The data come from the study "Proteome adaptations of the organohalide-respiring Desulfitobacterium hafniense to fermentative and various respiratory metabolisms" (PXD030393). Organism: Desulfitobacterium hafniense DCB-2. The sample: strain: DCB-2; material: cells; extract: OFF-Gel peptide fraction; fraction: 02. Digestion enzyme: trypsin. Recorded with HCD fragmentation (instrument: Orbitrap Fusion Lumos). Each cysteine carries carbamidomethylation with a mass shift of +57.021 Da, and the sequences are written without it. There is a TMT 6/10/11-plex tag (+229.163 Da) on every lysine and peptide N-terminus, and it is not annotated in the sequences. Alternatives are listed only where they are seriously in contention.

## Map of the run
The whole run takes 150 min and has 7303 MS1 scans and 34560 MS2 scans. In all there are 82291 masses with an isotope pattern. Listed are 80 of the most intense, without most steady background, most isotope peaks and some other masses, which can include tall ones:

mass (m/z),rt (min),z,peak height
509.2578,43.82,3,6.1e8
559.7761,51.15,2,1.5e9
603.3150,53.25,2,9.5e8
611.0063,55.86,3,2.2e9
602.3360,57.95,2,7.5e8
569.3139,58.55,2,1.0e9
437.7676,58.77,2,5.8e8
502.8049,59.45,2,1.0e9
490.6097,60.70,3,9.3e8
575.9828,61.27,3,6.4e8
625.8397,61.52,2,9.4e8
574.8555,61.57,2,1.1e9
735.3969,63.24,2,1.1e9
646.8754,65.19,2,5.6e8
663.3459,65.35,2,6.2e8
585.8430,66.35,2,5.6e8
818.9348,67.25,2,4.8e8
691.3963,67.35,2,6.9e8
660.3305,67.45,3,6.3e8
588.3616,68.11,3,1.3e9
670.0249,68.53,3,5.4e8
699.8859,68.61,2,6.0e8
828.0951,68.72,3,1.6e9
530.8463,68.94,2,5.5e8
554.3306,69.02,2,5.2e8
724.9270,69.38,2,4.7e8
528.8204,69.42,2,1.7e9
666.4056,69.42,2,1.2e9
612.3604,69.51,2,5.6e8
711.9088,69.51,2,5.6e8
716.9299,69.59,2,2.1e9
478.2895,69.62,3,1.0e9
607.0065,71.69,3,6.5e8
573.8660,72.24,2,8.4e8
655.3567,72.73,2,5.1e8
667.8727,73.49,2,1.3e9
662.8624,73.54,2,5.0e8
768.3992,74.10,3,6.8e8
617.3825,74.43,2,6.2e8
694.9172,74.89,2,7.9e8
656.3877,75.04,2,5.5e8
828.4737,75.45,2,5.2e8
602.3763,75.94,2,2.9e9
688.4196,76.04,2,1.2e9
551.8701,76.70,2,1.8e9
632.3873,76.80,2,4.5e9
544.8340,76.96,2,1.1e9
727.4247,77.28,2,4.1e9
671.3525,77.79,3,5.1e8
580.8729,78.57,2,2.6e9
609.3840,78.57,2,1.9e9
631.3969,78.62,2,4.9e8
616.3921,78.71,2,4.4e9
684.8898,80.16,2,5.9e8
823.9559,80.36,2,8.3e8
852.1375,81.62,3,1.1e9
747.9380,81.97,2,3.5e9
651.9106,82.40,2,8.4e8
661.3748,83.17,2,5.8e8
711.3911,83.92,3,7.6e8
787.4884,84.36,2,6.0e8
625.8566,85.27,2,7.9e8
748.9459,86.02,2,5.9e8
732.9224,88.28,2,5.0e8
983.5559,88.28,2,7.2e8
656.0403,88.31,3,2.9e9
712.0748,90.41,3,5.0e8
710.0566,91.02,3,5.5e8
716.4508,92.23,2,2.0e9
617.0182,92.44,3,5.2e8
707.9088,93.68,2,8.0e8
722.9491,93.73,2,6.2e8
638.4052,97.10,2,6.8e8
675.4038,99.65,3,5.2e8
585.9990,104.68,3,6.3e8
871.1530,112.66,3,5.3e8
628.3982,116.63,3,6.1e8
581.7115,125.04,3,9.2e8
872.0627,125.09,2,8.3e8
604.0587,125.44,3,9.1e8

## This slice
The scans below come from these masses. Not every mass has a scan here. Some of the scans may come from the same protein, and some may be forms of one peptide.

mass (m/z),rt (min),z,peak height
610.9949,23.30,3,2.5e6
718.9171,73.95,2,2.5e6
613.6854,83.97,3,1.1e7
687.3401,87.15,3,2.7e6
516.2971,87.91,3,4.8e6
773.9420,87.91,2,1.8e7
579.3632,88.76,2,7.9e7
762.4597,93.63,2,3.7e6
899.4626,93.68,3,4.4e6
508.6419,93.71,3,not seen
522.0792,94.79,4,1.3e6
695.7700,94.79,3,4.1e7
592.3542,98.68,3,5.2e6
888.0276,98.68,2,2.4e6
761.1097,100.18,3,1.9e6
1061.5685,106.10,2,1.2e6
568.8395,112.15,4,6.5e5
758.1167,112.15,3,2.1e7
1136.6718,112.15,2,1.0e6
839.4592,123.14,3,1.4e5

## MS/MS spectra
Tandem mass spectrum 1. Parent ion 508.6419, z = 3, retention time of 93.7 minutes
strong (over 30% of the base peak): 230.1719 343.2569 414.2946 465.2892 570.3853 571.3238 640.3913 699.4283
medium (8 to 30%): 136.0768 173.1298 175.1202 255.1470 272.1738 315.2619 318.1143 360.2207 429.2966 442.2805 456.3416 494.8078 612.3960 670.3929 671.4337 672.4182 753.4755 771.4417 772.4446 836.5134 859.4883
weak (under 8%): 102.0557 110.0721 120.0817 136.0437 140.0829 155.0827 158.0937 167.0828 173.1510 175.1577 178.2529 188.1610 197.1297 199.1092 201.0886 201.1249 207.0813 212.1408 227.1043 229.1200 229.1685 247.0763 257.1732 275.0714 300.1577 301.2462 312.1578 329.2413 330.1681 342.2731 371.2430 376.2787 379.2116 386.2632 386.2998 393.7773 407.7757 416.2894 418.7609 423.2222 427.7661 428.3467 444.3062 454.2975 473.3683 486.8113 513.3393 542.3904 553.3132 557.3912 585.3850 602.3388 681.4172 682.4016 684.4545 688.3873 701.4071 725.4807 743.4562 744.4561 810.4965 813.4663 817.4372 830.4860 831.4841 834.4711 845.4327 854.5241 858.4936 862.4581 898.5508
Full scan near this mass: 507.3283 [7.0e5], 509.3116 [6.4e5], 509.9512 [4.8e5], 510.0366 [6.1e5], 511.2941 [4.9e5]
First choice: LAPELTVEAVPR, probability 99%
Source protein: histidine kinase (Dhaf_1253, B8G195)
Labelled peaks:
- imm E, 102.0557
- y1-NH3, 158.0937
- y1, 175.1202
- cleaved tag, 230.1719
- y2-NH3, 255.1470
- y2, 272.1738
- internal VEA, 300.1577
- internal TVE-H2O, 312.1578
- a1, 315.2619
- internal TVE, 330.1681
- b1, 343.2569
- y3, 371.2430
- a2, 386.2998
- b2, 414.2946
- y4, 442.2805
- y5-H2O, 553.3132
- y5, 571.3238
- a4, 612.3960
- b4, 640.3913
- y6, 670.3929
- a5, 725.4807
- b5, 753.4755
- y7, 771.4417
- b6-H2O, 836.5134
- b6, 854.5241

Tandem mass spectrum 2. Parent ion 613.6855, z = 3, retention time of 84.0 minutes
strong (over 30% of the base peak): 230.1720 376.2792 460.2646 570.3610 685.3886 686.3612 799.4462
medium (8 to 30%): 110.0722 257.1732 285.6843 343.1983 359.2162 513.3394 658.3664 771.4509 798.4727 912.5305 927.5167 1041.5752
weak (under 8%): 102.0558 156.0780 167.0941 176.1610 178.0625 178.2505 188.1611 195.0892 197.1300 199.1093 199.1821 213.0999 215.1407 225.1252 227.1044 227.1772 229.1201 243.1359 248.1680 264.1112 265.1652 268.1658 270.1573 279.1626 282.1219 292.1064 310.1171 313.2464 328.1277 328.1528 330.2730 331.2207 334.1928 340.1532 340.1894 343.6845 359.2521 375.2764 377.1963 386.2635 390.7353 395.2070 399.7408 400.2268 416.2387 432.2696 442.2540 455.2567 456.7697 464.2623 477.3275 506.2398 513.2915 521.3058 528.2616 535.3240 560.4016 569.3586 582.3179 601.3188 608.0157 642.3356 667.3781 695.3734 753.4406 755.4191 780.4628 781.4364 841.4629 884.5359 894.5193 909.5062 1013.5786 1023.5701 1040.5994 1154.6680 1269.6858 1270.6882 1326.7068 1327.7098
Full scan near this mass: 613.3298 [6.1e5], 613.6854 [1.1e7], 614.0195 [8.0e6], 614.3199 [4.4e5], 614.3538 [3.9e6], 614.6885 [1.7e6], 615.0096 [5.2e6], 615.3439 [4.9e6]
First choice: ETPELLEIDGHK, probability 99%
Source protein: Oligopeptide/dipeptide ABC transporter, ATPase subunit (Dhaf_0456, B8G200)
Labelled peaks:
- imm E, 102.0558
- imm H, 110.0722
- internal GH-CO, 167.0941
- internal GH, 195.0892
- internal TP, 199.1093
- internal LL-CO, 199.1821
- internal EL-CO, 215.1407
- internal EL-H2O, 225.1252
- internal PE, 227.1044
- internal LL, 227.1772
- internal ID, 229.1201
- cleaved tag, 230.1720
- internal EL, 243.1359
- y2 2+, 257.1732
- y3 2+, 285.6843
- internal DGH, 310.1171
- internal TPE, 328.1528
- a1, 331.2207
- y4-H2O 2+, 334.1928
- internal PEL, 340.1894
- y4 2+, 343.1983
- b1, 359.2162
- y1-NH3, 359.2521
- y1, 376.2792
- y5-H2O 2+, 390.7353
- y5 2+, 399.7408
- a2, 432.2696
- b2-H2O, 442.2540
- y6-H2O 2+, 455.2567
- b2, 460.2646
- y6 2+, 464.2623
- y2, 513.3394
- y3, 570.3610
- internal PELLE, 582.3179
- p-NH3 3+, 608.0157
- a4, 658.3664
- y4-H2O, 667.3781
- y4, 685.3886
- b4, 686.3612
- a5, 771.4509
- y5-H2O, 780.4628
- b5-H2O, 781.4364
- y5, 798.4727
- b5, 799.4462
- a6, 884.5359
- b6-H2O, 894.5193
- y6-H2O, 909.5062
- b6, 912.5305
- y6, 927.5167
- a7, 1013.5786
- b7-H2O, 1023.5701
- y7, 1040.5994
- b7, 1041.5752
- b8, 1154.6680
- b9, 1269.6858
- b9 isotope, 1270.6882
- b10, 1326.7068
- b10 isotope, 1327.7098

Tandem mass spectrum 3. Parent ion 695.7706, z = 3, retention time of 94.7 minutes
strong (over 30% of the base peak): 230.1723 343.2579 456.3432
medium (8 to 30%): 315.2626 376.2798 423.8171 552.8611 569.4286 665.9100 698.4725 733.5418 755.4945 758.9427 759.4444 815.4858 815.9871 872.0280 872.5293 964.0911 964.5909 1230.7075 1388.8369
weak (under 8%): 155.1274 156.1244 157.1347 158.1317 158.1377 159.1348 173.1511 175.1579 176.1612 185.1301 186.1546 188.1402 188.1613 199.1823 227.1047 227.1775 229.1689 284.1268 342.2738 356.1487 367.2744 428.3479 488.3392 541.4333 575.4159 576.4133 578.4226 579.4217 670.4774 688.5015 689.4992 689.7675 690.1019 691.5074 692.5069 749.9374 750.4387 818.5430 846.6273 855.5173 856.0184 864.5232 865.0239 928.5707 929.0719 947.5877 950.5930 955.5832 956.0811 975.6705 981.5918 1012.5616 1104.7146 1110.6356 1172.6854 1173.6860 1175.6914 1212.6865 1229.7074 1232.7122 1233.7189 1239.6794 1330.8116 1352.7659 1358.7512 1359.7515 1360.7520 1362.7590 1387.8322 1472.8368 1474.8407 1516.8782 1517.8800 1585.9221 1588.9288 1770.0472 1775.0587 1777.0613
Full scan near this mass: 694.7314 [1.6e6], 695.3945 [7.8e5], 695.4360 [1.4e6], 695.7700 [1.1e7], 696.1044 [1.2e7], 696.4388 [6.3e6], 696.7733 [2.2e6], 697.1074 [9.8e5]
First choice: ILLEGPEEELKK, probability 99%
Source protein: Malonyl CoA-acyl carrier protein transacylase (Dhaf_3818, B8FRS4)
Labelled peaks:
- internal LL-CO, 199.1823
- internal PE, 227.1047
- internal LL, 227.1775
- cleaved tag, 230.1723
- internal EGP, 284.1268
- a1, 315.2626
- b1, 343.2579
- internal PEE, 356.1487
- y2 2+, 367.2744
- y1, 376.2798
- y3 2+, 423.8171
- a2, 428.3479
- b2, 456.3432
- y4 2+, 488.3392
- a3, 541.4333
- y5 2+, 552.8611
- b3, 569.4286
- y7 2+, 665.9100
- a4, 670.4774
- p-H2O 3+, 689.7675
- p-NH3 3+, 690.1019
- b4, 698.4725
- y2, 733.5418
- y9-H2O 2+, 749.9374
- y9-H2O 2+ isotope, 750.4387
- b5, 755.4945
- y9 2+, 758.9427
- y9 2+ isotope, 759.4444
- y10 2+, 815.4858
- y10 2+ isotope, 815.9871
- y3, 846.6273
- b11 2+, 855.5173
- b11 2+ isotope, 856.0184
- y11 2+, 872.0280
- y11 2+ isotope, 872.5293
- y4, 975.6705
- b7, 981.5918
- y5, 1104.7146
- b8, 1110.6356
- b9, 1239.6794
- y7, 1330.8116
- b10, 1352.7659
- y8, 1387.8322
- y8 isotope, 1388.8369
- y9, 1516.8782
- y9 isotope, 1517.8800

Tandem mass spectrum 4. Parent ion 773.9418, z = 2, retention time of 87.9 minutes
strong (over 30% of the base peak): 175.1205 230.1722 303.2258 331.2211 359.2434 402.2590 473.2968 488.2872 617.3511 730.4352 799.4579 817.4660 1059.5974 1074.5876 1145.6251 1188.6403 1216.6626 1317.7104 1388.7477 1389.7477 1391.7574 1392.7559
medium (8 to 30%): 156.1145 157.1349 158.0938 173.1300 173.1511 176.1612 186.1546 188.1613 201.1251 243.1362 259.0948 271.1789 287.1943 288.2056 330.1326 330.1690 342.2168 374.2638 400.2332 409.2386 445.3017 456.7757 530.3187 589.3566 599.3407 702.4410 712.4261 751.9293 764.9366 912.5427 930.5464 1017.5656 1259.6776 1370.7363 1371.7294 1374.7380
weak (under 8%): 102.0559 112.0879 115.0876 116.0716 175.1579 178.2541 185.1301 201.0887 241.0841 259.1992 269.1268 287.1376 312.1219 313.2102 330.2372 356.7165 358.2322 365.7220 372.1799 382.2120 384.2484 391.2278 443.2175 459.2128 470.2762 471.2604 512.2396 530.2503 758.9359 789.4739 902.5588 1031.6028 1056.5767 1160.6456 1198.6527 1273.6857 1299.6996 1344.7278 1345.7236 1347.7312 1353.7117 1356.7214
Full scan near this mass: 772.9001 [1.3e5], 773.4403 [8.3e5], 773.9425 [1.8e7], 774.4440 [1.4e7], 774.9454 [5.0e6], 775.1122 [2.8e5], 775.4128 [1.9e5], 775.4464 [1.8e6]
First choice: TAAGSISLEEALR, probability 80%; else TAAGSLSLEEALR, probability 15%
I/L variants: identical fragment masses.
Source protein: Malonyl CoA-acyl carrier protein transacylase (Dhaf_3818, B8FRS4)
Labelled peaks under the best match:
- imm E, 102.0559
- imm R-NH3, 112.0879
- internal AL-CO, 157.1349
- y1-NH3, 158.0938
- internal SI-CO, 173.1300
- y1, 175.1205
- internal AL, 185.1301
- internal EA, 201.0887
- internal SI, 201.1251
- cleaved tag, 230.1722
- internal EE-H2O, 241.0841
- internal LE, 243.1362
- internal EE, 259.0948
- y2-NH3, 271.1789
- internal AAGS, 287.1376
- y2, 288.2056
- a1, 303.2258
- internal EEA-H2O, 312.1219
- internal EEA, 330.1326
- internal SLE, 330.1690
- b1, 331.2211
- y3-NH3, 342.2168
- y3, 359.2434
- internal LEE, 372.1799
- a2, 374.2638
- b2-H2O, 384.2484
- b2, 402.2590
- internal LEEA, 443.2175
- a3, 445.3017
- internal SLEE, 459.2128
- y4-H2O, 470.2762
- y4-NH3, 471.2604
- b3, 473.2968
- y4, 488.2872
- b4, 530.3187
- a5, 589.3566
- b5-H2O, 599.3407
- b5, 617.3511
- a6, 702.4410
- b6-H2O, 712.4261
- b6, 730.4352
- p-H2O 2+, 764.9366
- a7, 789.4739
- b7-H2O, 799.4579
- b7, 817.4660
- a8, 902.5588
- b8-H2O, 912.5427
- b8, 930.5464
- y9, 1017.5656
- a9, 1031.6028
- y10-H2O, 1056.5767
- b9, 1059.5974
- y10, 1074.5876
- y11, 1145.6251
- a10, 1160.6456
- b10, 1188.6403
- y12-H2O, 1198.6527
- y12, 1216.6626
- b11, 1259.6776

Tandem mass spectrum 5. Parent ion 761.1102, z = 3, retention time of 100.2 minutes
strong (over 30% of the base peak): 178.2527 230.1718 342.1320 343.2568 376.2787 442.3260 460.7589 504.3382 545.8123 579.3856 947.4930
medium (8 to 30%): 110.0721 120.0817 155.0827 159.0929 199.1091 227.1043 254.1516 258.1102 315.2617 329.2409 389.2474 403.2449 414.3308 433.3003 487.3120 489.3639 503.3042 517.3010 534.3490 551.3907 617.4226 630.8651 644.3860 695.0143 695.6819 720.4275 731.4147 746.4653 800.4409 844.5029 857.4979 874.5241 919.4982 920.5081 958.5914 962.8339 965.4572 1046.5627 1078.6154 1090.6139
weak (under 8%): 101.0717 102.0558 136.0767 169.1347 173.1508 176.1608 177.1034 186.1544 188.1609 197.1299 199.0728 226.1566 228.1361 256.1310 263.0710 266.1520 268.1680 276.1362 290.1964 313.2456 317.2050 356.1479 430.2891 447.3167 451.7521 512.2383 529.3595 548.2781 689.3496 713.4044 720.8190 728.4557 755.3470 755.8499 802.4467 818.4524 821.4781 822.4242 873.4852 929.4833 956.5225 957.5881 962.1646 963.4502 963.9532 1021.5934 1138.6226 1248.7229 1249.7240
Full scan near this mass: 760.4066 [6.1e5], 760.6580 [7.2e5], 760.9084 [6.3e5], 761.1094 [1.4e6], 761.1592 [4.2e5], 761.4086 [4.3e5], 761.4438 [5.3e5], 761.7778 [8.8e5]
First choice: LVHPEDIGLGFQEIQK, probability 99%
Source protein: histidine kinase (Dhaf_1253, B8G195)
Labelled peaks:
- imm Q, 101.0717
- imm E, 102.0558
- imm H, 110.0721
- imm F, 120.0817
- internal PE-CO, 199.1091
- internal PE, 227.1043
- internal GLG, 228.1361
- cleaved tag, 230.1718
- internal QE, 258.1102
- internal FQ, 276.1362
- b3 2+, 290.1964
- a1, 315.2617
- internal PED, 342.1320
- b1, 343.2568
- y1, 376.2787
- b5 2+, 403.2449
- a2, 414.3308
- b2, 442.3260
- b6-H2O 2+, 451.7521
- b6 2+, 460.7589
- y2-NH3, 487.3120
- y2, 504.3382
- internal PEDIG, 512.2383
- b7 2+, 517.3010
- b8 2+, 545.8123
- a3, 551.3907
- b3, 579.3856
- y3, 617.4226
- b10 2+, 630.8651
- y4-H2O, 728.4557
- y4, 746.4653
- y5-NH3, 857.4979
- y5, 874.5241
- b6, 920.5081
- y6, 1021.5934
- y7, 1078.6154
- b8, 1090.6139
- y9, 1248.7229
- y9 isotope, 1249.7240

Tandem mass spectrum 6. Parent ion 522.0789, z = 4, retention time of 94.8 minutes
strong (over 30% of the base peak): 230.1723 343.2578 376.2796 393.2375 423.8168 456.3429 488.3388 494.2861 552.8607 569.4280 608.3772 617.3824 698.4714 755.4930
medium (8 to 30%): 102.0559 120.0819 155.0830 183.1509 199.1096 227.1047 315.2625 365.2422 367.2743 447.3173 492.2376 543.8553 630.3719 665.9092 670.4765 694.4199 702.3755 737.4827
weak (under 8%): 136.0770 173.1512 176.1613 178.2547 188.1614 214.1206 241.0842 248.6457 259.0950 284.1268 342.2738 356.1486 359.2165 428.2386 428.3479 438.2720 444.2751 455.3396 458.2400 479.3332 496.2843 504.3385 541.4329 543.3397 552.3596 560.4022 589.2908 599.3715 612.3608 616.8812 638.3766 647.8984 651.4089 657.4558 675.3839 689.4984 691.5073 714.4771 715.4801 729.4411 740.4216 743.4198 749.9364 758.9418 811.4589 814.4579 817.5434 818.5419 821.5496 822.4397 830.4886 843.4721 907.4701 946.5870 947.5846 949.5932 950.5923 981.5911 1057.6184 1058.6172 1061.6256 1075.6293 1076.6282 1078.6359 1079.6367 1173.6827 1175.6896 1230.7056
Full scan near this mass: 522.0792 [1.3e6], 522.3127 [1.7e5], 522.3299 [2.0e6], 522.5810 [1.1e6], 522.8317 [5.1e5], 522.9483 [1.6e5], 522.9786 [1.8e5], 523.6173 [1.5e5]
Same neutral mass as scan 3, at another charge and at about the same time. Shared peaks include scan 3's b7, y1, y2 2+, y3 2+, y4 2+, y5 2+, y7 2+ and y9 2+.
First choice: ILLEGPEEELKK, probability 99%
Source protein: Malonyl CoA-acyl carrier protein transacylase (Dhaf_3818, B8FRS4)
Labelled peaks:
- imm E, 102.0559
- internal GP, 155.0830
- internal PE-CO, 199.1096
- internal PE, 227.1047
- cleaved tag, 230.1723
- internal EE-H2O, 241.0842
- internal EE, 259.0950
- internal EGP, 284.1268
- a1, 315.2625
- b1, 343.2578
- internal PEE, 356.1486
- y2 2+, 367.2743
- y1, 376.2796
- y3 2+, 423.8168
- a2, 428.3479
- y7 3+, 444.2751
- b2, 456.3429
- y4-H2O 2+, 479.3332
- y4 2+, 488.3388
- a3, 541.4329
- y5-H2O 2+, 543.8553
- y5 2+, 552.8607
- b3, 569.4280
- y6-H2O 2+, 608.3772
- y6 2+, 617.3824
- y7 2+, 665.9092
- a4, 670.4765
- y8 2+, 694.4199
- b4, 698.4714
- internal EELK, 729.4411
- b5-H2O, 737.4827
- y9-H2O 2+, 749.9364
- b5, 755.4930
- y9 2+, 758.9418
- b7, 981.5911
Another precursor seems to contribute: M[+15.9949]DPIFGPIAK, charge 3, m/z 521.64; its peaks: y2 447.3173, b2 492.2376, y3 560.4022, b3 589.2908, y4 657.4558, b4 702.3755, y5 714.4771

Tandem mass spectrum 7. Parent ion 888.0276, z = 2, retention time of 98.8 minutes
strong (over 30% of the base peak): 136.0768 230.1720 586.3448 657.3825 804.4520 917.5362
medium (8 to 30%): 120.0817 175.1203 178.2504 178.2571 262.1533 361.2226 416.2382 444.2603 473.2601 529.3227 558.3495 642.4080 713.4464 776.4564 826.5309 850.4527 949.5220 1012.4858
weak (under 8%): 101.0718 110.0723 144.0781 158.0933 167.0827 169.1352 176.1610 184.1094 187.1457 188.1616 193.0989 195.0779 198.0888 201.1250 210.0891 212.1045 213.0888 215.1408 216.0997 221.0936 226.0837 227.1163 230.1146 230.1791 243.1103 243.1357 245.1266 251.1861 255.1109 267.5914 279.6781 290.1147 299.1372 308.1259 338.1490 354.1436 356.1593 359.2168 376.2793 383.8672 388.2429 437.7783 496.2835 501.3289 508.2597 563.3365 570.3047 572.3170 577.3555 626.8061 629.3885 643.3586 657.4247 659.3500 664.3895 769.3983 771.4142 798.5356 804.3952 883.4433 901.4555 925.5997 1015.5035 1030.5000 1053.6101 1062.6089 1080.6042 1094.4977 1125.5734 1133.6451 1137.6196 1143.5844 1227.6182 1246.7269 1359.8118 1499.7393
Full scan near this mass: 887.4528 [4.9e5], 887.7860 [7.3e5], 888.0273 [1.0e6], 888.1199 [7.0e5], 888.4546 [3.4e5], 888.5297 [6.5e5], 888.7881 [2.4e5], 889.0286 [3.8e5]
First choice: GEILAIVGESGSGK, probability 99%
Source protein: Oligopeptide/dipeptide ABC transporter, ATPase subunit (Dhaf_0456, B8G200)
Labelled peaks:
- cleaved tag, 230.1720
- y1, 376.2793
- a2, 388.2429
- b2, 416.2382
- a3, 501.3289
- b3, 529.3227
- y4, 577.3555
- b4, 642.4080
- y5, 664.3895
- b5, 713.4464
- a6, 798.5356
- b6, 826.5309
- y7, 850.4527
- b7, 925.5997
- y8, 949.5220
- y9, 1062.6089
- y10, 1133.6451
- y11, 1246.7269
- y12, 1359.8118

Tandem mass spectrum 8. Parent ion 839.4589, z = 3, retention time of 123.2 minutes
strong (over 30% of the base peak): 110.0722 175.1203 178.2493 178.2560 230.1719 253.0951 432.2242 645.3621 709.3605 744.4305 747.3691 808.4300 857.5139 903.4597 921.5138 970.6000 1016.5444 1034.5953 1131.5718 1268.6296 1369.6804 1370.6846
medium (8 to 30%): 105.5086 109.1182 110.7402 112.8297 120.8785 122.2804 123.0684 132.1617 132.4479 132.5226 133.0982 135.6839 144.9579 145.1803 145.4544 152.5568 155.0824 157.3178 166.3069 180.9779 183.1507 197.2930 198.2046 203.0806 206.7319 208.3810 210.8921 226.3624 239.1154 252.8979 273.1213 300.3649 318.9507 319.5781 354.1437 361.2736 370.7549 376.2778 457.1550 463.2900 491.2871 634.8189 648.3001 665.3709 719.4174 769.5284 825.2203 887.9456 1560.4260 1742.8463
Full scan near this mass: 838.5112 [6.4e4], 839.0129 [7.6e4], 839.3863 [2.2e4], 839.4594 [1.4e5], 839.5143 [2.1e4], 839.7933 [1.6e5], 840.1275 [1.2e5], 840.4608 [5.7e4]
First choice: FNM[+15.9949]AVLLITHDLGVVSEAADR, probability 99%
Source protein: Oligopeptide/dipeptide ABC transporter, ATPase subunit (Dhaf_0456, B8G200)
Labelled peaks:
- imm H, 110.0722
- y1, 175.1203
- cleaved tag, 230.1719
- internal TH, 239.1154
- internal HD, 253.0951
- y2-NH3, 273.1213
- internal THD, 354.1437
- y4, 432.2242
- a2, 463.2900
- b2, 491.2871
- y12 2+, 634.8189
- b4-CH4SO, 645.3621
- y6, 648.3001
- b4, 709.3605
- b5-CH4SO, 744.4305
- y7, 747.3691
- b5, 808.4300
- b6-CH4SO, 857.5139
- y9, 903.4597
- b6, 921.5138
- b7-CH4SO, 970.6000
- y10, 1016.5444
- b7, 1034.5953
- y11, 1131.5718
- y12, 1268.6296
- y13, 1369.6804
- y13 isotope, 1370.6846

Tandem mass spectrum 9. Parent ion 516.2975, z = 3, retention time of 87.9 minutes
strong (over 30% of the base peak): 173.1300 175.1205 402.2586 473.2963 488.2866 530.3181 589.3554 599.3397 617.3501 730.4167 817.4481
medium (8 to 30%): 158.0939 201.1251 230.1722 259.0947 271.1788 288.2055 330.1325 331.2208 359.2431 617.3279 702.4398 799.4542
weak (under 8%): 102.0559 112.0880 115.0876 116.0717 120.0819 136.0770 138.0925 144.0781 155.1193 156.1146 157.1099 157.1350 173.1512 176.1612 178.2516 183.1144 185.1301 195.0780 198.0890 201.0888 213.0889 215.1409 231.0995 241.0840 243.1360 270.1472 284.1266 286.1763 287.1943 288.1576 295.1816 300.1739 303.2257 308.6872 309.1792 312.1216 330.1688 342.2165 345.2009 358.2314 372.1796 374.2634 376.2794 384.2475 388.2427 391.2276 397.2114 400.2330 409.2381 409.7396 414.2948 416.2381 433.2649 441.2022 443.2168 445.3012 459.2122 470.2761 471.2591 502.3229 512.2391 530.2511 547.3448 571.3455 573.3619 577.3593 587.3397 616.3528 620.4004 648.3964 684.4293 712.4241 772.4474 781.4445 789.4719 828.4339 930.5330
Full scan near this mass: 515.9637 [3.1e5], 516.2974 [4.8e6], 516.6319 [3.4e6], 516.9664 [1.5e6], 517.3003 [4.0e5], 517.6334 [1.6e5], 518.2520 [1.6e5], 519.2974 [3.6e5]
First choice: TAAGSISLEEALR, probability 80%; else TAAGSLSLEEALR, probability 15%
I/L variants: identical fragment masses.
Source protein: Malonyl CoA-acyl carrier protein transacylase (Dhaf_3818, B8FRS4)
Labelled peaks under the best match:
- imm E, 102.0559
- imm R-NH3, 112.0880
- y1-H2O, 157.1099
- internal AL-CO, 157.1350
- y1-NH3, 158.0939
- internal SI-CO, 173.1300
- y1, 175.1205
- internal SI-H2O, 183.1144
- internal AL, 185.1301
- internal EA, 201.0888
- internal SI, 201.1251
- internal LE-CO, 215.1409
- cleaved tag, 230.1722
- internal EE-CO, 231.0995
- internal EE-H2O, 241.0840
- internal LE, 243.1360
- internal EE, 259.0947
- internal SIS-H2O, 270.1472
- y2-NH3, 271.1788
- internal SIS, 288.1576
- y2, 288.2055
- a1, 303.2257
- internal EEA-H2O, 312.1216
- internal EEA, 330.1325
- internal SLE, 330.1688
- b1, 331.2208
- y3-NH3, 342.2165
- y3, 359.2431
- internal LEE, 372.1796
- a2, 374.2634
- b2-H2O, 384.2475
- b2, 402.2586
- internal LEEA, 443.2168
- a3, 445.3012
- internal SLEE, 459.2122
- y4-H2O, 470.2761
- y4-NH3, 471.2591
- b3, 473.2963
- y4, 488.2866
- a4, 502.3229
- b4, 530.3181
- a5, 589.3554
- b5-H2O, 599.3397
- y5, 617.3279
- b5, 617.3501
- b6-H2O, 712.4241
- y6, 730.4167
- b7-H2O, 799.4542
- y7, 817.4481
- y8, 930.5330

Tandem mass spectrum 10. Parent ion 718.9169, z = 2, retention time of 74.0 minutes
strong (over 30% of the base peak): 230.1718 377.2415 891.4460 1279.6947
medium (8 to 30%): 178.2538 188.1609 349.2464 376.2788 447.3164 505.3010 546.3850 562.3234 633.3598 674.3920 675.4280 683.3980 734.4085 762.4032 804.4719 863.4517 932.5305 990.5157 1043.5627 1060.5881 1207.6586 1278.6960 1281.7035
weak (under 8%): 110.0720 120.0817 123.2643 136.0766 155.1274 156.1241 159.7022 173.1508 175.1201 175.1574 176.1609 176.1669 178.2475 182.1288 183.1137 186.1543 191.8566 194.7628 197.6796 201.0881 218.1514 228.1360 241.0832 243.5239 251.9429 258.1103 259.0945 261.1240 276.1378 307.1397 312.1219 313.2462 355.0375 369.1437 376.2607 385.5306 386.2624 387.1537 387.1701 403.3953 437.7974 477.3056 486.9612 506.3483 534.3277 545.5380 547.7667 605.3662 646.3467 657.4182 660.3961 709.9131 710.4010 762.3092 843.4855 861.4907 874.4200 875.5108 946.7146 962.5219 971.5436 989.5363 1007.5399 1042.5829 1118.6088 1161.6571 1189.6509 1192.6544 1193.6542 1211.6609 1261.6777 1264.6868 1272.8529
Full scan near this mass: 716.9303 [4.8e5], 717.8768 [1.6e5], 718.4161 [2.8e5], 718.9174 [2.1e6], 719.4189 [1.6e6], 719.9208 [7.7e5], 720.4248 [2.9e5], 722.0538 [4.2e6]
First choice: FQGAEEVKA, probability 99%
Source protein: histidine kinase (Dhaf_1253, B8G195)
Labelled peaks:
- imm F, 120.0817
- internal AE, 201.0881
- cleaved tag, 230.1718
- internal EE-H2O, 241.0832
- internal GAE, 258.1103
- internal EE, 259.0945
- a1, 349.2464
- b1, 377.2415
- internal GAEE, 387.1537
- y2, 447.3164
- a2, 477.3056
- b2, 505.3010
- a3, 534.3277
- y3, 546.3850
- b3, 562.3234
- a4, 605.3662
- b4, 633.3598
- y4-H2O, 657.4182
- b8 2+, 674.3920
- y4, 675.4280
- p-H2O 2+, 709.9131
- p-NH3 2+, 710.4010
- a5, 734.4085
- b5, 762.4032
- y5, 804.4719
- a6, 863.4517
- b6-NH3, 874.4200
- y6, 875.5108
- b6, 891.4460
- y7, 932.5305
- a7, 962.5219
- b7, 990.5157
- y8-H2O, 1042.5829
- y8-NH3, 1043.5627
- y8, 1060.5881

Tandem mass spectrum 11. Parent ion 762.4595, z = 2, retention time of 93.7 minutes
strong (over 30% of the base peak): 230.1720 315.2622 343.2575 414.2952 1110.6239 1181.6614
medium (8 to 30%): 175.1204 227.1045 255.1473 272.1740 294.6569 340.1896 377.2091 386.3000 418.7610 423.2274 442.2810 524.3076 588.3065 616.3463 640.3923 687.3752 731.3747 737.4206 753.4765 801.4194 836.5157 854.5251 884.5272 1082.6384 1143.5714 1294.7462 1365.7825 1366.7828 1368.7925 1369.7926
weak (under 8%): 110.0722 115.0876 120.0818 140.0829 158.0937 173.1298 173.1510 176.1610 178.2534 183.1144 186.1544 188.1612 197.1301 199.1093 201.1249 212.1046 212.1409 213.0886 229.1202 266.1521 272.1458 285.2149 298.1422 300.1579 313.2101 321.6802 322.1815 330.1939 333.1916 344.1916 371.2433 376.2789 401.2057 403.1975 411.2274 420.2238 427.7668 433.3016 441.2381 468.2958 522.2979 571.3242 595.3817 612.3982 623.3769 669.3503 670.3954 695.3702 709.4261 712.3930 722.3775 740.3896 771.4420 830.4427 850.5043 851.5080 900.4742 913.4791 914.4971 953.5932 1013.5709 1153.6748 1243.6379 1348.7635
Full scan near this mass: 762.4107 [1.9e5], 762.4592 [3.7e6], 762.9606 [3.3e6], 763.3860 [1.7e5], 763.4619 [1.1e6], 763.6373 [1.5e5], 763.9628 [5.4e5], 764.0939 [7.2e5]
Same neutral mass as scan 1, at another charge and at about the same time. Recurring here: scan 1's b6, y1, y2, y3, y4, y5, y6 and y7.
First choice: LAPELTVEAVPR, probability 99%
Source protein: histidine kinase (Dhaf_1253, B8G195)
Labelled peaks:
- y1-NH3, 158.0937
- internal TV-CO, 173.1298
- y1, 175.1204
- internal TV-H2O, 183.1144
- internal VP, 197.1301
- internal PE-CO, 199.1093
- internal TV, 201.1249
- internal PE, 227.1045
- internal VE, 229.1202
- cleaved tag, 230.1720
- y2-NH3, 255.1473
- y2, 272.1740
- internal APE, 298.1422
- internal VEA, 300.1579
- a1, 315.2622
- internal PEL-H2O, 322.1815
- internal PEL, 340.1896
- b1, 343.2575
- y3, 371.2433
- a2, 386.3000
- internal TVEA, 401.2057
- internal APEL, 411.2274
- b2, 414.2952
- internal PELT, 441.2381
- y4, 442.2810
- y5, 571.3242
- a4, 612.3982
- b4, 640.3923
- internal PELTVE, 669.3503
- y6, 670.3954
- b5, 753.4765
- y7, 771.4420
- b6-H2O, 836.5157
- b6, 854.5251
- y8, 884.5272
- b7, 953.5932
- y9, 1013.5709
- b8, 1082.6384
- y10, 1110.6239
- b9, 1153.6748
- y11, 1181.6614

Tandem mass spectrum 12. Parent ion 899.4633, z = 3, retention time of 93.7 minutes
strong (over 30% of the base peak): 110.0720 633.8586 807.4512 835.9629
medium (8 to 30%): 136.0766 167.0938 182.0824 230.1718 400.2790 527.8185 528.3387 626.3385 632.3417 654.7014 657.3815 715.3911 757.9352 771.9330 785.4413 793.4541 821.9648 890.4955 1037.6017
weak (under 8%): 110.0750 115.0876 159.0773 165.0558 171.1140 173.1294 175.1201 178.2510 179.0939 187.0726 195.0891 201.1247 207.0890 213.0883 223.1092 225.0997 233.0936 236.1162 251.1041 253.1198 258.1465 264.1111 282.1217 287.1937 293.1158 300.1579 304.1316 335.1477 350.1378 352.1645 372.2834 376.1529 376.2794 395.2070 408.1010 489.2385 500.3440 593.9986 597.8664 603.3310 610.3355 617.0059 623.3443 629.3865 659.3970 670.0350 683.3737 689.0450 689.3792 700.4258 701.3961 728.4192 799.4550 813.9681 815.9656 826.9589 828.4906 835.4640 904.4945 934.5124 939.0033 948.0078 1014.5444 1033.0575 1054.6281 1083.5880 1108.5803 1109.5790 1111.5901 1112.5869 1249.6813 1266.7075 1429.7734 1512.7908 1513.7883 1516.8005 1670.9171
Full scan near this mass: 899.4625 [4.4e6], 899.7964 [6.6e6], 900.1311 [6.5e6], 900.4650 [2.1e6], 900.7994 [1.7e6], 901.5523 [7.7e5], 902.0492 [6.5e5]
First choice: GLQEAGIRPDYLAGHSLGEYSAY, probability 99%
Source protein: Malonyl CoA-acyl carrier protein transacylase (Dhaf_3818, B8FRS4)
Labelled peaks:
- imm H, 110.0720
- imm Y, 136.0766
- internal SA, 159.0773
- internal GH-CO, 167.0938
- internal GI, 171.1140
- internal SL-CO, 173.1294
- y1, 182.0824
- internal GE, 187.0726
- internal GH, 195.0891
- internal SL, 201.1247
- internal HS-H2O, 207.0890
- internal PD, 213.0883
- internal YS-CO, 223.1092
- internal HS, 225.0997
- cleaved tag, 230.1718
- internal YS-H2O, 233.0936
- internal YS, 251.1041
- y2, 253.1198
- internal SLG, 258.1465
- internal GHS-H2O, 264.1111
- internal GHS, 282.1217
- b1, 287.1937
- internal EY, 293.1158
- internal LGE, 300.1579
- internal GEY, 350.1378
- a2, 372.2834
- internal PDY, 376.1529
- internal GHSL, 395.2070
- b2, 400.2790
- internal PDYL, 489.2385
- a3, 500.3440
- b8 2+, 527.8185
- b3, 528.3387
- a4, 629.3865
- b10 2+, 633.8586
- b4, 657.3815
- a5, 700.4258
- b11 2+, 715.3911
- b5, 728.4192
- b12 2+, 771.9330
- b6, 785.4413
- b13 2+, 807.4512
- b14-H2O 2+, 826.9589
- b14 2+, 835.9629
- b15 2+, 904.4945
- b16-H2O 2+, 939.0033
- b16 2+, 948.0078
- b18 2+, 1033.0575
- b8-NH3, 1037.6017
- b8, 1054.6281
- b10-NH3, 1249.6813
- b10, 1266.7075
- b11, 1429.7734
- b14, 1670.9171

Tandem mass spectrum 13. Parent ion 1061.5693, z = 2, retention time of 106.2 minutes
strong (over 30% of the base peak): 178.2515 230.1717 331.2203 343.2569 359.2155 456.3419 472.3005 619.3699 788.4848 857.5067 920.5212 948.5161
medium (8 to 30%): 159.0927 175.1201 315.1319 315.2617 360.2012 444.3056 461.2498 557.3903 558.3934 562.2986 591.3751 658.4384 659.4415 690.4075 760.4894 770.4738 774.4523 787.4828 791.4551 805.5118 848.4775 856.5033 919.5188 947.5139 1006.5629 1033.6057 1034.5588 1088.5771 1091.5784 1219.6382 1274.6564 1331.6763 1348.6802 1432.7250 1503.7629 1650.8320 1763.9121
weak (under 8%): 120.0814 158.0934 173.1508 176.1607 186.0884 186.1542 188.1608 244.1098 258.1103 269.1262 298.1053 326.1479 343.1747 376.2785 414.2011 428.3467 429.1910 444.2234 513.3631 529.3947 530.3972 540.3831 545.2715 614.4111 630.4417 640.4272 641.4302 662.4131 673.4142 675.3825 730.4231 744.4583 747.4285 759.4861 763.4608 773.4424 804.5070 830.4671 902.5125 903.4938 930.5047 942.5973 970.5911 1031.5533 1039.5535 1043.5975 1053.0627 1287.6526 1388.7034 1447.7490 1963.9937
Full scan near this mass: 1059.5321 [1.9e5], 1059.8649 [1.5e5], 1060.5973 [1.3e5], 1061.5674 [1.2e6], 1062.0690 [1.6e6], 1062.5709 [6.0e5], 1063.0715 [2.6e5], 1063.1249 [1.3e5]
First choice: ELFATGWGQEVLTTGQR, probability 99%
Source protein: Malonyl CoA-acyl carrier protein transacylase (Dhaf_3818, B8FRS4)
Labelled peaks:
- imm F, 120.0814
- y1-NH3, 158.0934
- imm W, 159.0927
- y1, 175.1201
- cleaved tag, 230.1717
- internal GQE, 315.1319
- a1, 331.2203
- y3-NH3, 343.1747
- b1, 359.2155
- y3, 360.2012
- internal GQEV, 414.2011
- internal GWGQ, 429.1910
- y4-NH3, 444.2234
- a2, 444.3056
- y4, 461.2498
- b2, 472.3005
- y5-NH3, 545.2715
- y5, 562.2986
- a3, 591.3751
- b3, 619.3699
- a4, 662.4131
- y6, 675.3825
- b4, 690.4075
- a5, 763.4608
- b5-H2O, 773.4424
- y7, 774.4523
- b5, 791.4551
- b6-H2O, 830.4671
- b6, 848.4775
- y8, 903.4938
- a7, 1006.5629
- y9, 1031.5533
- b7, 1034.5588
- p-NH3 2+, 1053.0627
- y10, 1088.5771
- b8, 1091.5784
- b9, 1219.6382
- y11, 1274.6564
- y12, 1331.6763
- b10, 1348.6802
- y13, 1432.7250
- b11, 1447.7490
- y14, 1503.7629
- y15, 1650.8320
- y16, 1763.9121

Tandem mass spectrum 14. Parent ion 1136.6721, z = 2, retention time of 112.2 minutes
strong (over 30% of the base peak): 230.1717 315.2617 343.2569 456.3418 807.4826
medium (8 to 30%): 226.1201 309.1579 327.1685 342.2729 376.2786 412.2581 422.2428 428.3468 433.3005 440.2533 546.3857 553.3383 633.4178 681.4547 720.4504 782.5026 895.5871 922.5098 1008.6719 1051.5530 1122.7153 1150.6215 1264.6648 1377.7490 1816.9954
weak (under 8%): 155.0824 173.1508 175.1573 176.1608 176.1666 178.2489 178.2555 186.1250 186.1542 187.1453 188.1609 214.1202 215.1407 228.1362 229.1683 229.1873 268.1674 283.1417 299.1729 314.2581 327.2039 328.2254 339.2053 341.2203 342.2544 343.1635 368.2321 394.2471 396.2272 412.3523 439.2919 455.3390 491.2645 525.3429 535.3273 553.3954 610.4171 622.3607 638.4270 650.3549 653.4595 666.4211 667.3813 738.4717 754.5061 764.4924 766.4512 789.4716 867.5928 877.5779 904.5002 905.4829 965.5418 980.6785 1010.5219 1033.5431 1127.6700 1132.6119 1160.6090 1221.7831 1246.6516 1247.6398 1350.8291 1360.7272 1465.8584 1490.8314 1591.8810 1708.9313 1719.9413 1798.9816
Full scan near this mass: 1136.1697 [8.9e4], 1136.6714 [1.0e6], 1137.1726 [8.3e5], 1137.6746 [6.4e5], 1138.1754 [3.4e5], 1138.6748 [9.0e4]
First choice: ILPGATLINVEDSSSLGK, probability 99%
Source protein: Malonyl CoA-acyl carrier protein transacylase (Dhaf_3818, B8FRS4)
Labelled peaks:
- internal PG, 155.0824
- internal NV-CO, 186.1250
- internal TL-CO, 187.1453
- internal NV, 214.1202
- internal TL, 215.1407
- internal PGA, 226.1201
- internal IN, 228.1362
- cleaved tag, 230.1717
- internal LPG, 268.1674
- a1, 315.2617
- internal PGAT, 327.1685
- internal INV, 327.2039
- internal TLI, 328.2254
- internal LPGA, 339.2053
- internal LIN, 341.2203
- internal NVE, 343.1635
- b1, 343.2569
- y1, 376.2786
- a2, 428.3468
- y2, 433.3005
- internal PGATL, 440.2533
- b2, 456.3418
- y3, 546.3857
- internal PGATLI, 553.3383
- b3, 553.3954
- b4, 610.4171
- y4, 633.4178
- a5, 653.4595
- b5, 681.4547
- y5, 720.4504
- a6, 754.5061
- b6-H2O, 764.4924
- b6, 782.5026
- y6-H2O, 789.4716
- y6, 807.4826
- a7, 867.5928
- b7-H2O, 877.5779
- b7, 895.5871
- y7-H2O, 904.5002
- y7-NH3, 905.4829
- y7, 922.5098
- y17 2+, 965.5418
- a8, 980.6785
- b8, 1008.6719
- y8-H2O, 1033.5431
- y8, 1051.5530
- b9, 1122.7153
- p-H2O 2+, 1127.6700
- y9-H2O, 1132.6119
- y9, 1150.6215
- b10, 1221.7831
- y10-H2O, 1246.6516
- y10-NH3, 1247.6398
- y10, 1264.6648
- b11, 1350.8291
- y11-NH3, 1360.7272
- y11, 1377.7490
- b12, 1465.8584
- y12, 1490.8314
- y13, 1591.8810
- b15-H2O, 1708.9313
- y15, 1719.9413
- y16-H2O, 1798.9816
- y16, 1816.9954

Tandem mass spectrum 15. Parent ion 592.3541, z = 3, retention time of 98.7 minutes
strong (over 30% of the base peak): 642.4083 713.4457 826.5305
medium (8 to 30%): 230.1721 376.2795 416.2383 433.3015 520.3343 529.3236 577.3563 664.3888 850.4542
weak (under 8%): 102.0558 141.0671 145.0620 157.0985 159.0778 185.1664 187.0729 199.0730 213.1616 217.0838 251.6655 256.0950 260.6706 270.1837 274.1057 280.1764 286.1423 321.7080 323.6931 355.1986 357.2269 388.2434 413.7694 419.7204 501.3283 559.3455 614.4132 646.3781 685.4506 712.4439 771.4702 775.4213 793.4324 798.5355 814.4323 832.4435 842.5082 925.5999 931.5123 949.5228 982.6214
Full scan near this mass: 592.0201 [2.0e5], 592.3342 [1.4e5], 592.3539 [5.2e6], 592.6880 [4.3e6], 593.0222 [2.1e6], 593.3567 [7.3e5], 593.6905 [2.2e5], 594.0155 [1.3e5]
Same neutral mass as scan 7, at another charge and at about the same time. Recurring here: scan 7's b5, b6, b7, y1, y4, y5, y7 and y8.
First choice: GEILAIVGESGSGK, probability 99%
Source protein: Oligopeptide/dipeptide ABC transporter, ATPase subunit (Dhaf_0456, B8G200)
Labelled peaks:
- imm E, 102.0558
- internal SG, 145.0620
- internal VG, 157.0985
- internal GE-CO, 159.0778
- internal IV-CO, 185.1664
- internal GE, 187.0729
- internal ES-H2O, 199.0730
- internal IV, 213.1616
- internal ES, 217.0838
- cleaved tag, 230.1721
- y3-H2O 2+, 251.6655
- internal GES-H2O, 256.0950
- y3 2+, 260.6706
- internal IVG, 270.1837
- internal GES, 274.1057
- y4-H2O 2+, 280.1764
- internal VGE, 286.1423
- y5-H2O 2+, 323.6931
- y1, 376.2795
- a2, 388.2434
- b2, 416.2383
- y2, 433.3015
- a3, 501.3283
- y3, 520.3343
- b3, 529.3236
- y4-H2O, 559.3455
- y4, 577.3563
- a4, 614.4132
- b4, 642.4083
- y5-H2O, 646.3781
- y5, 664.3888
- a5, 685.4506
- b5, 713.4457
- y6-H2O, 775.4213
- y6, 793.4324
- a6, 798.5355
- b6, 826.5305
- y7-H2O, 832.4435
- y7, 850.4542
- b7, 925.5999
- y8-H2O, 931.5123
- y8, 949.5228
- b8, 982.6214

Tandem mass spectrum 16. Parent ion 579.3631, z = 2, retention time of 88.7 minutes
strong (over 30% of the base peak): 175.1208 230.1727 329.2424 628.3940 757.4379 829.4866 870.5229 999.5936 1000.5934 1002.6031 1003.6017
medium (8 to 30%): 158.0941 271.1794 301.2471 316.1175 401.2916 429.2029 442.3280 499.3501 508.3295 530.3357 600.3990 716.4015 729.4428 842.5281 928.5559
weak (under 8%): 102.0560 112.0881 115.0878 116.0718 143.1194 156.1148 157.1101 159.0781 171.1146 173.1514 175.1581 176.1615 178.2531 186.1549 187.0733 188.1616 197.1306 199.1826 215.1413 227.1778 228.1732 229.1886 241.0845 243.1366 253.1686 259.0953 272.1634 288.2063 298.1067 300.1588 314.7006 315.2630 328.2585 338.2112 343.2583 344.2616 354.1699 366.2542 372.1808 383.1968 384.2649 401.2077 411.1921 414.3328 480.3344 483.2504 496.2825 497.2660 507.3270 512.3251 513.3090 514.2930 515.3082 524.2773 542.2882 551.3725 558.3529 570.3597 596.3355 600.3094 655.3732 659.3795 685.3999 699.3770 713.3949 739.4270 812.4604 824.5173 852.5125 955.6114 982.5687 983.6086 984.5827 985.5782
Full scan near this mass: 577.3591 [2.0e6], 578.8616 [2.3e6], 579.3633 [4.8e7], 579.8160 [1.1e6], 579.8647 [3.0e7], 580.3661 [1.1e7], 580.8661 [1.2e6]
First choice: VLGEELIR, probability 99%
Source protein: Malonyl CoA-acyl carrier protein transacylase (Dhaf_3818, B8FRS4)
Labelled peaks:
- imm E, 102.0560
- imm R-NH3, 112.0881
- internal LG-CO, 143.1194
- y1-H2O, 157.1101
- y1-NH3, 158.0941
- internal GE-CO, 159.0781
- internal LG, 171.1146
- y1, 175.1208
- internal GE, 187.0733
- internal LI-CO, 199.1826
- internal EL-CO, 215.1413
- internal LI, 227.1778
- cleaved tag, 230.1727
- internal EE-H2O, 241.0845
- internal EL, 243.1366
- internal EE, 259.0953
- y2-NH3, 271.1794
- y2, 288.2063
- internal GEE-H2O, 298.1067
- internal LGE, 300.1588
- a1, 301.2471
- internal GEE, 316.1175
- b1, 329.2424
- internal EEL-H2O, 354.1699
- internal EEL, 372.1808
- y3-NH3, 384.2649
- y3, 401.2916
- a2, 414.3328
- internal LGEE, 429.2029
- b2, 442.3280
- b3, 499.3501
- y4-H2O, 512.3251
- y4-NH3, 513.3090
- y4, 530.3357
- p-H2O 2+, 570.3597
- a4, 600.3990
- b4, 628.3940
- y5, 659.3795
- y6-NH3, 699.3770
- y6, 716.4015
- a5, 729.4428
- b5-H2O, 739.4270
- b5, 757.4379
- y7-NH3, 812.4604
- y7, 829.4866
- a6, 842.5281
- b6-H2O, 852.5125
- b6, 870.5229
- a7, 955.6114
- b7, 983.6086

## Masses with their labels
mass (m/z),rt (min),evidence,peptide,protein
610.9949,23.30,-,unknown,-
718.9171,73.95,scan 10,FQGAEEVKA,histidine kinase (B8G195)
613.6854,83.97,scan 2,ETPELLEIDGHK,"Oligopeptide/dipeptide ABC transporter, ATPase subunit (B8G200)"
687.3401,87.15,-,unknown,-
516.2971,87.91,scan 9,TAAGSISLEEALR (I or L uncertain),Malonyl CoA-acyl carrier protein transacylase (B8FRS4)
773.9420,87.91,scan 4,TAAGSISLEEALR (I or L uncertain),Malonyl CoA-acyl carrier protein transacylase (B8FRS4)
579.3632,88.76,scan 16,VLGEELIR,Malonyl CoA-acyl carrier protein transacylase (B8FRS4)
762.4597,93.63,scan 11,LAPELTVEAVPR,histidine kinase (B8G195)
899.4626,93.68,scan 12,GLQEAGIRPDYLAGHSLGEYSAY,Malonyl CoA-acyl carrier protein transacylase (B8FRS4)
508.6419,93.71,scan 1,LAPELTVEAVPR,histidine kinase (B8G195)
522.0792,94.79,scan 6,ILLEGPEEELKK,Malonyl CoA-acyl carrier protein transacylase (B8FRS4)
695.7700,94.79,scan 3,ILLEGPEEELKK,Malonyl CoA-acyl carrier protein transacylase (B8FRS4)
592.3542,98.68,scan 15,GEILAIVGESGSGK,"Oligopeptide/dipeptide ABC transporter, ATPase subunit (B8G200)"
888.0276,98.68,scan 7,GEILAIVGESGSGK,"Oligopeptide/dipeptide ABC transporter, ATPase subunit (B8G200)"
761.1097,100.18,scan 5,LVHPEDIGLGFQEIQK,histidine kinase (B8G195)
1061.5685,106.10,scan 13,ELFATGWGQEVLTTGQR,Malonyl CoA-acyl carrier protein transacylase (B8FRS4)
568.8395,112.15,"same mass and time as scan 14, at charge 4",ILPGATLINVEDSSSLGK,Malonyl CoA-acyl carrier protein transacylase (B8FRS4)
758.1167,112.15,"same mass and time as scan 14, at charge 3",ILPGATLINVEDSSSLGK,Malonyl CoA-acyl carrier protein transacylase (B8FRS4)
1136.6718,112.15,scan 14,ILPGATLINVEDSSSLGK,Malonyl CoA-acyl carrier protein transacylase (B8FRS4)
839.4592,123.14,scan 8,FNM[+15.9949]AVLLITHDLGVVSEAADR,"Oligopeptide/dipeptide ABC transporter, ATPase subunit (B8G200)"

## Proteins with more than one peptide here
- Scans 1, 5, 10 and 11: 3 peptides of histidine kinase (Dhaf_1253, B8G195). These scans cover residues 55-70, 201-212 and 630-638 of its 638 residues.
- Scans 2, 7, 8 and 15: 3 peptides of Oligopeptide/dipeptide ABC transporter, ATPase subunit (Dhaf_0456, B8G200). These scans cover residues 32-45, 202-222 and 300-311 of its 332 residues.
- Scans 3, 4, 6, 9, 12, 13, 14 and 16: 6 peptides of Malonyl CoA-acyl carrier protein transacylase (Dhaf_3818, B8FRS4). These scans cover residues 21-57, 75-110 and 288-305 of its 313 residues.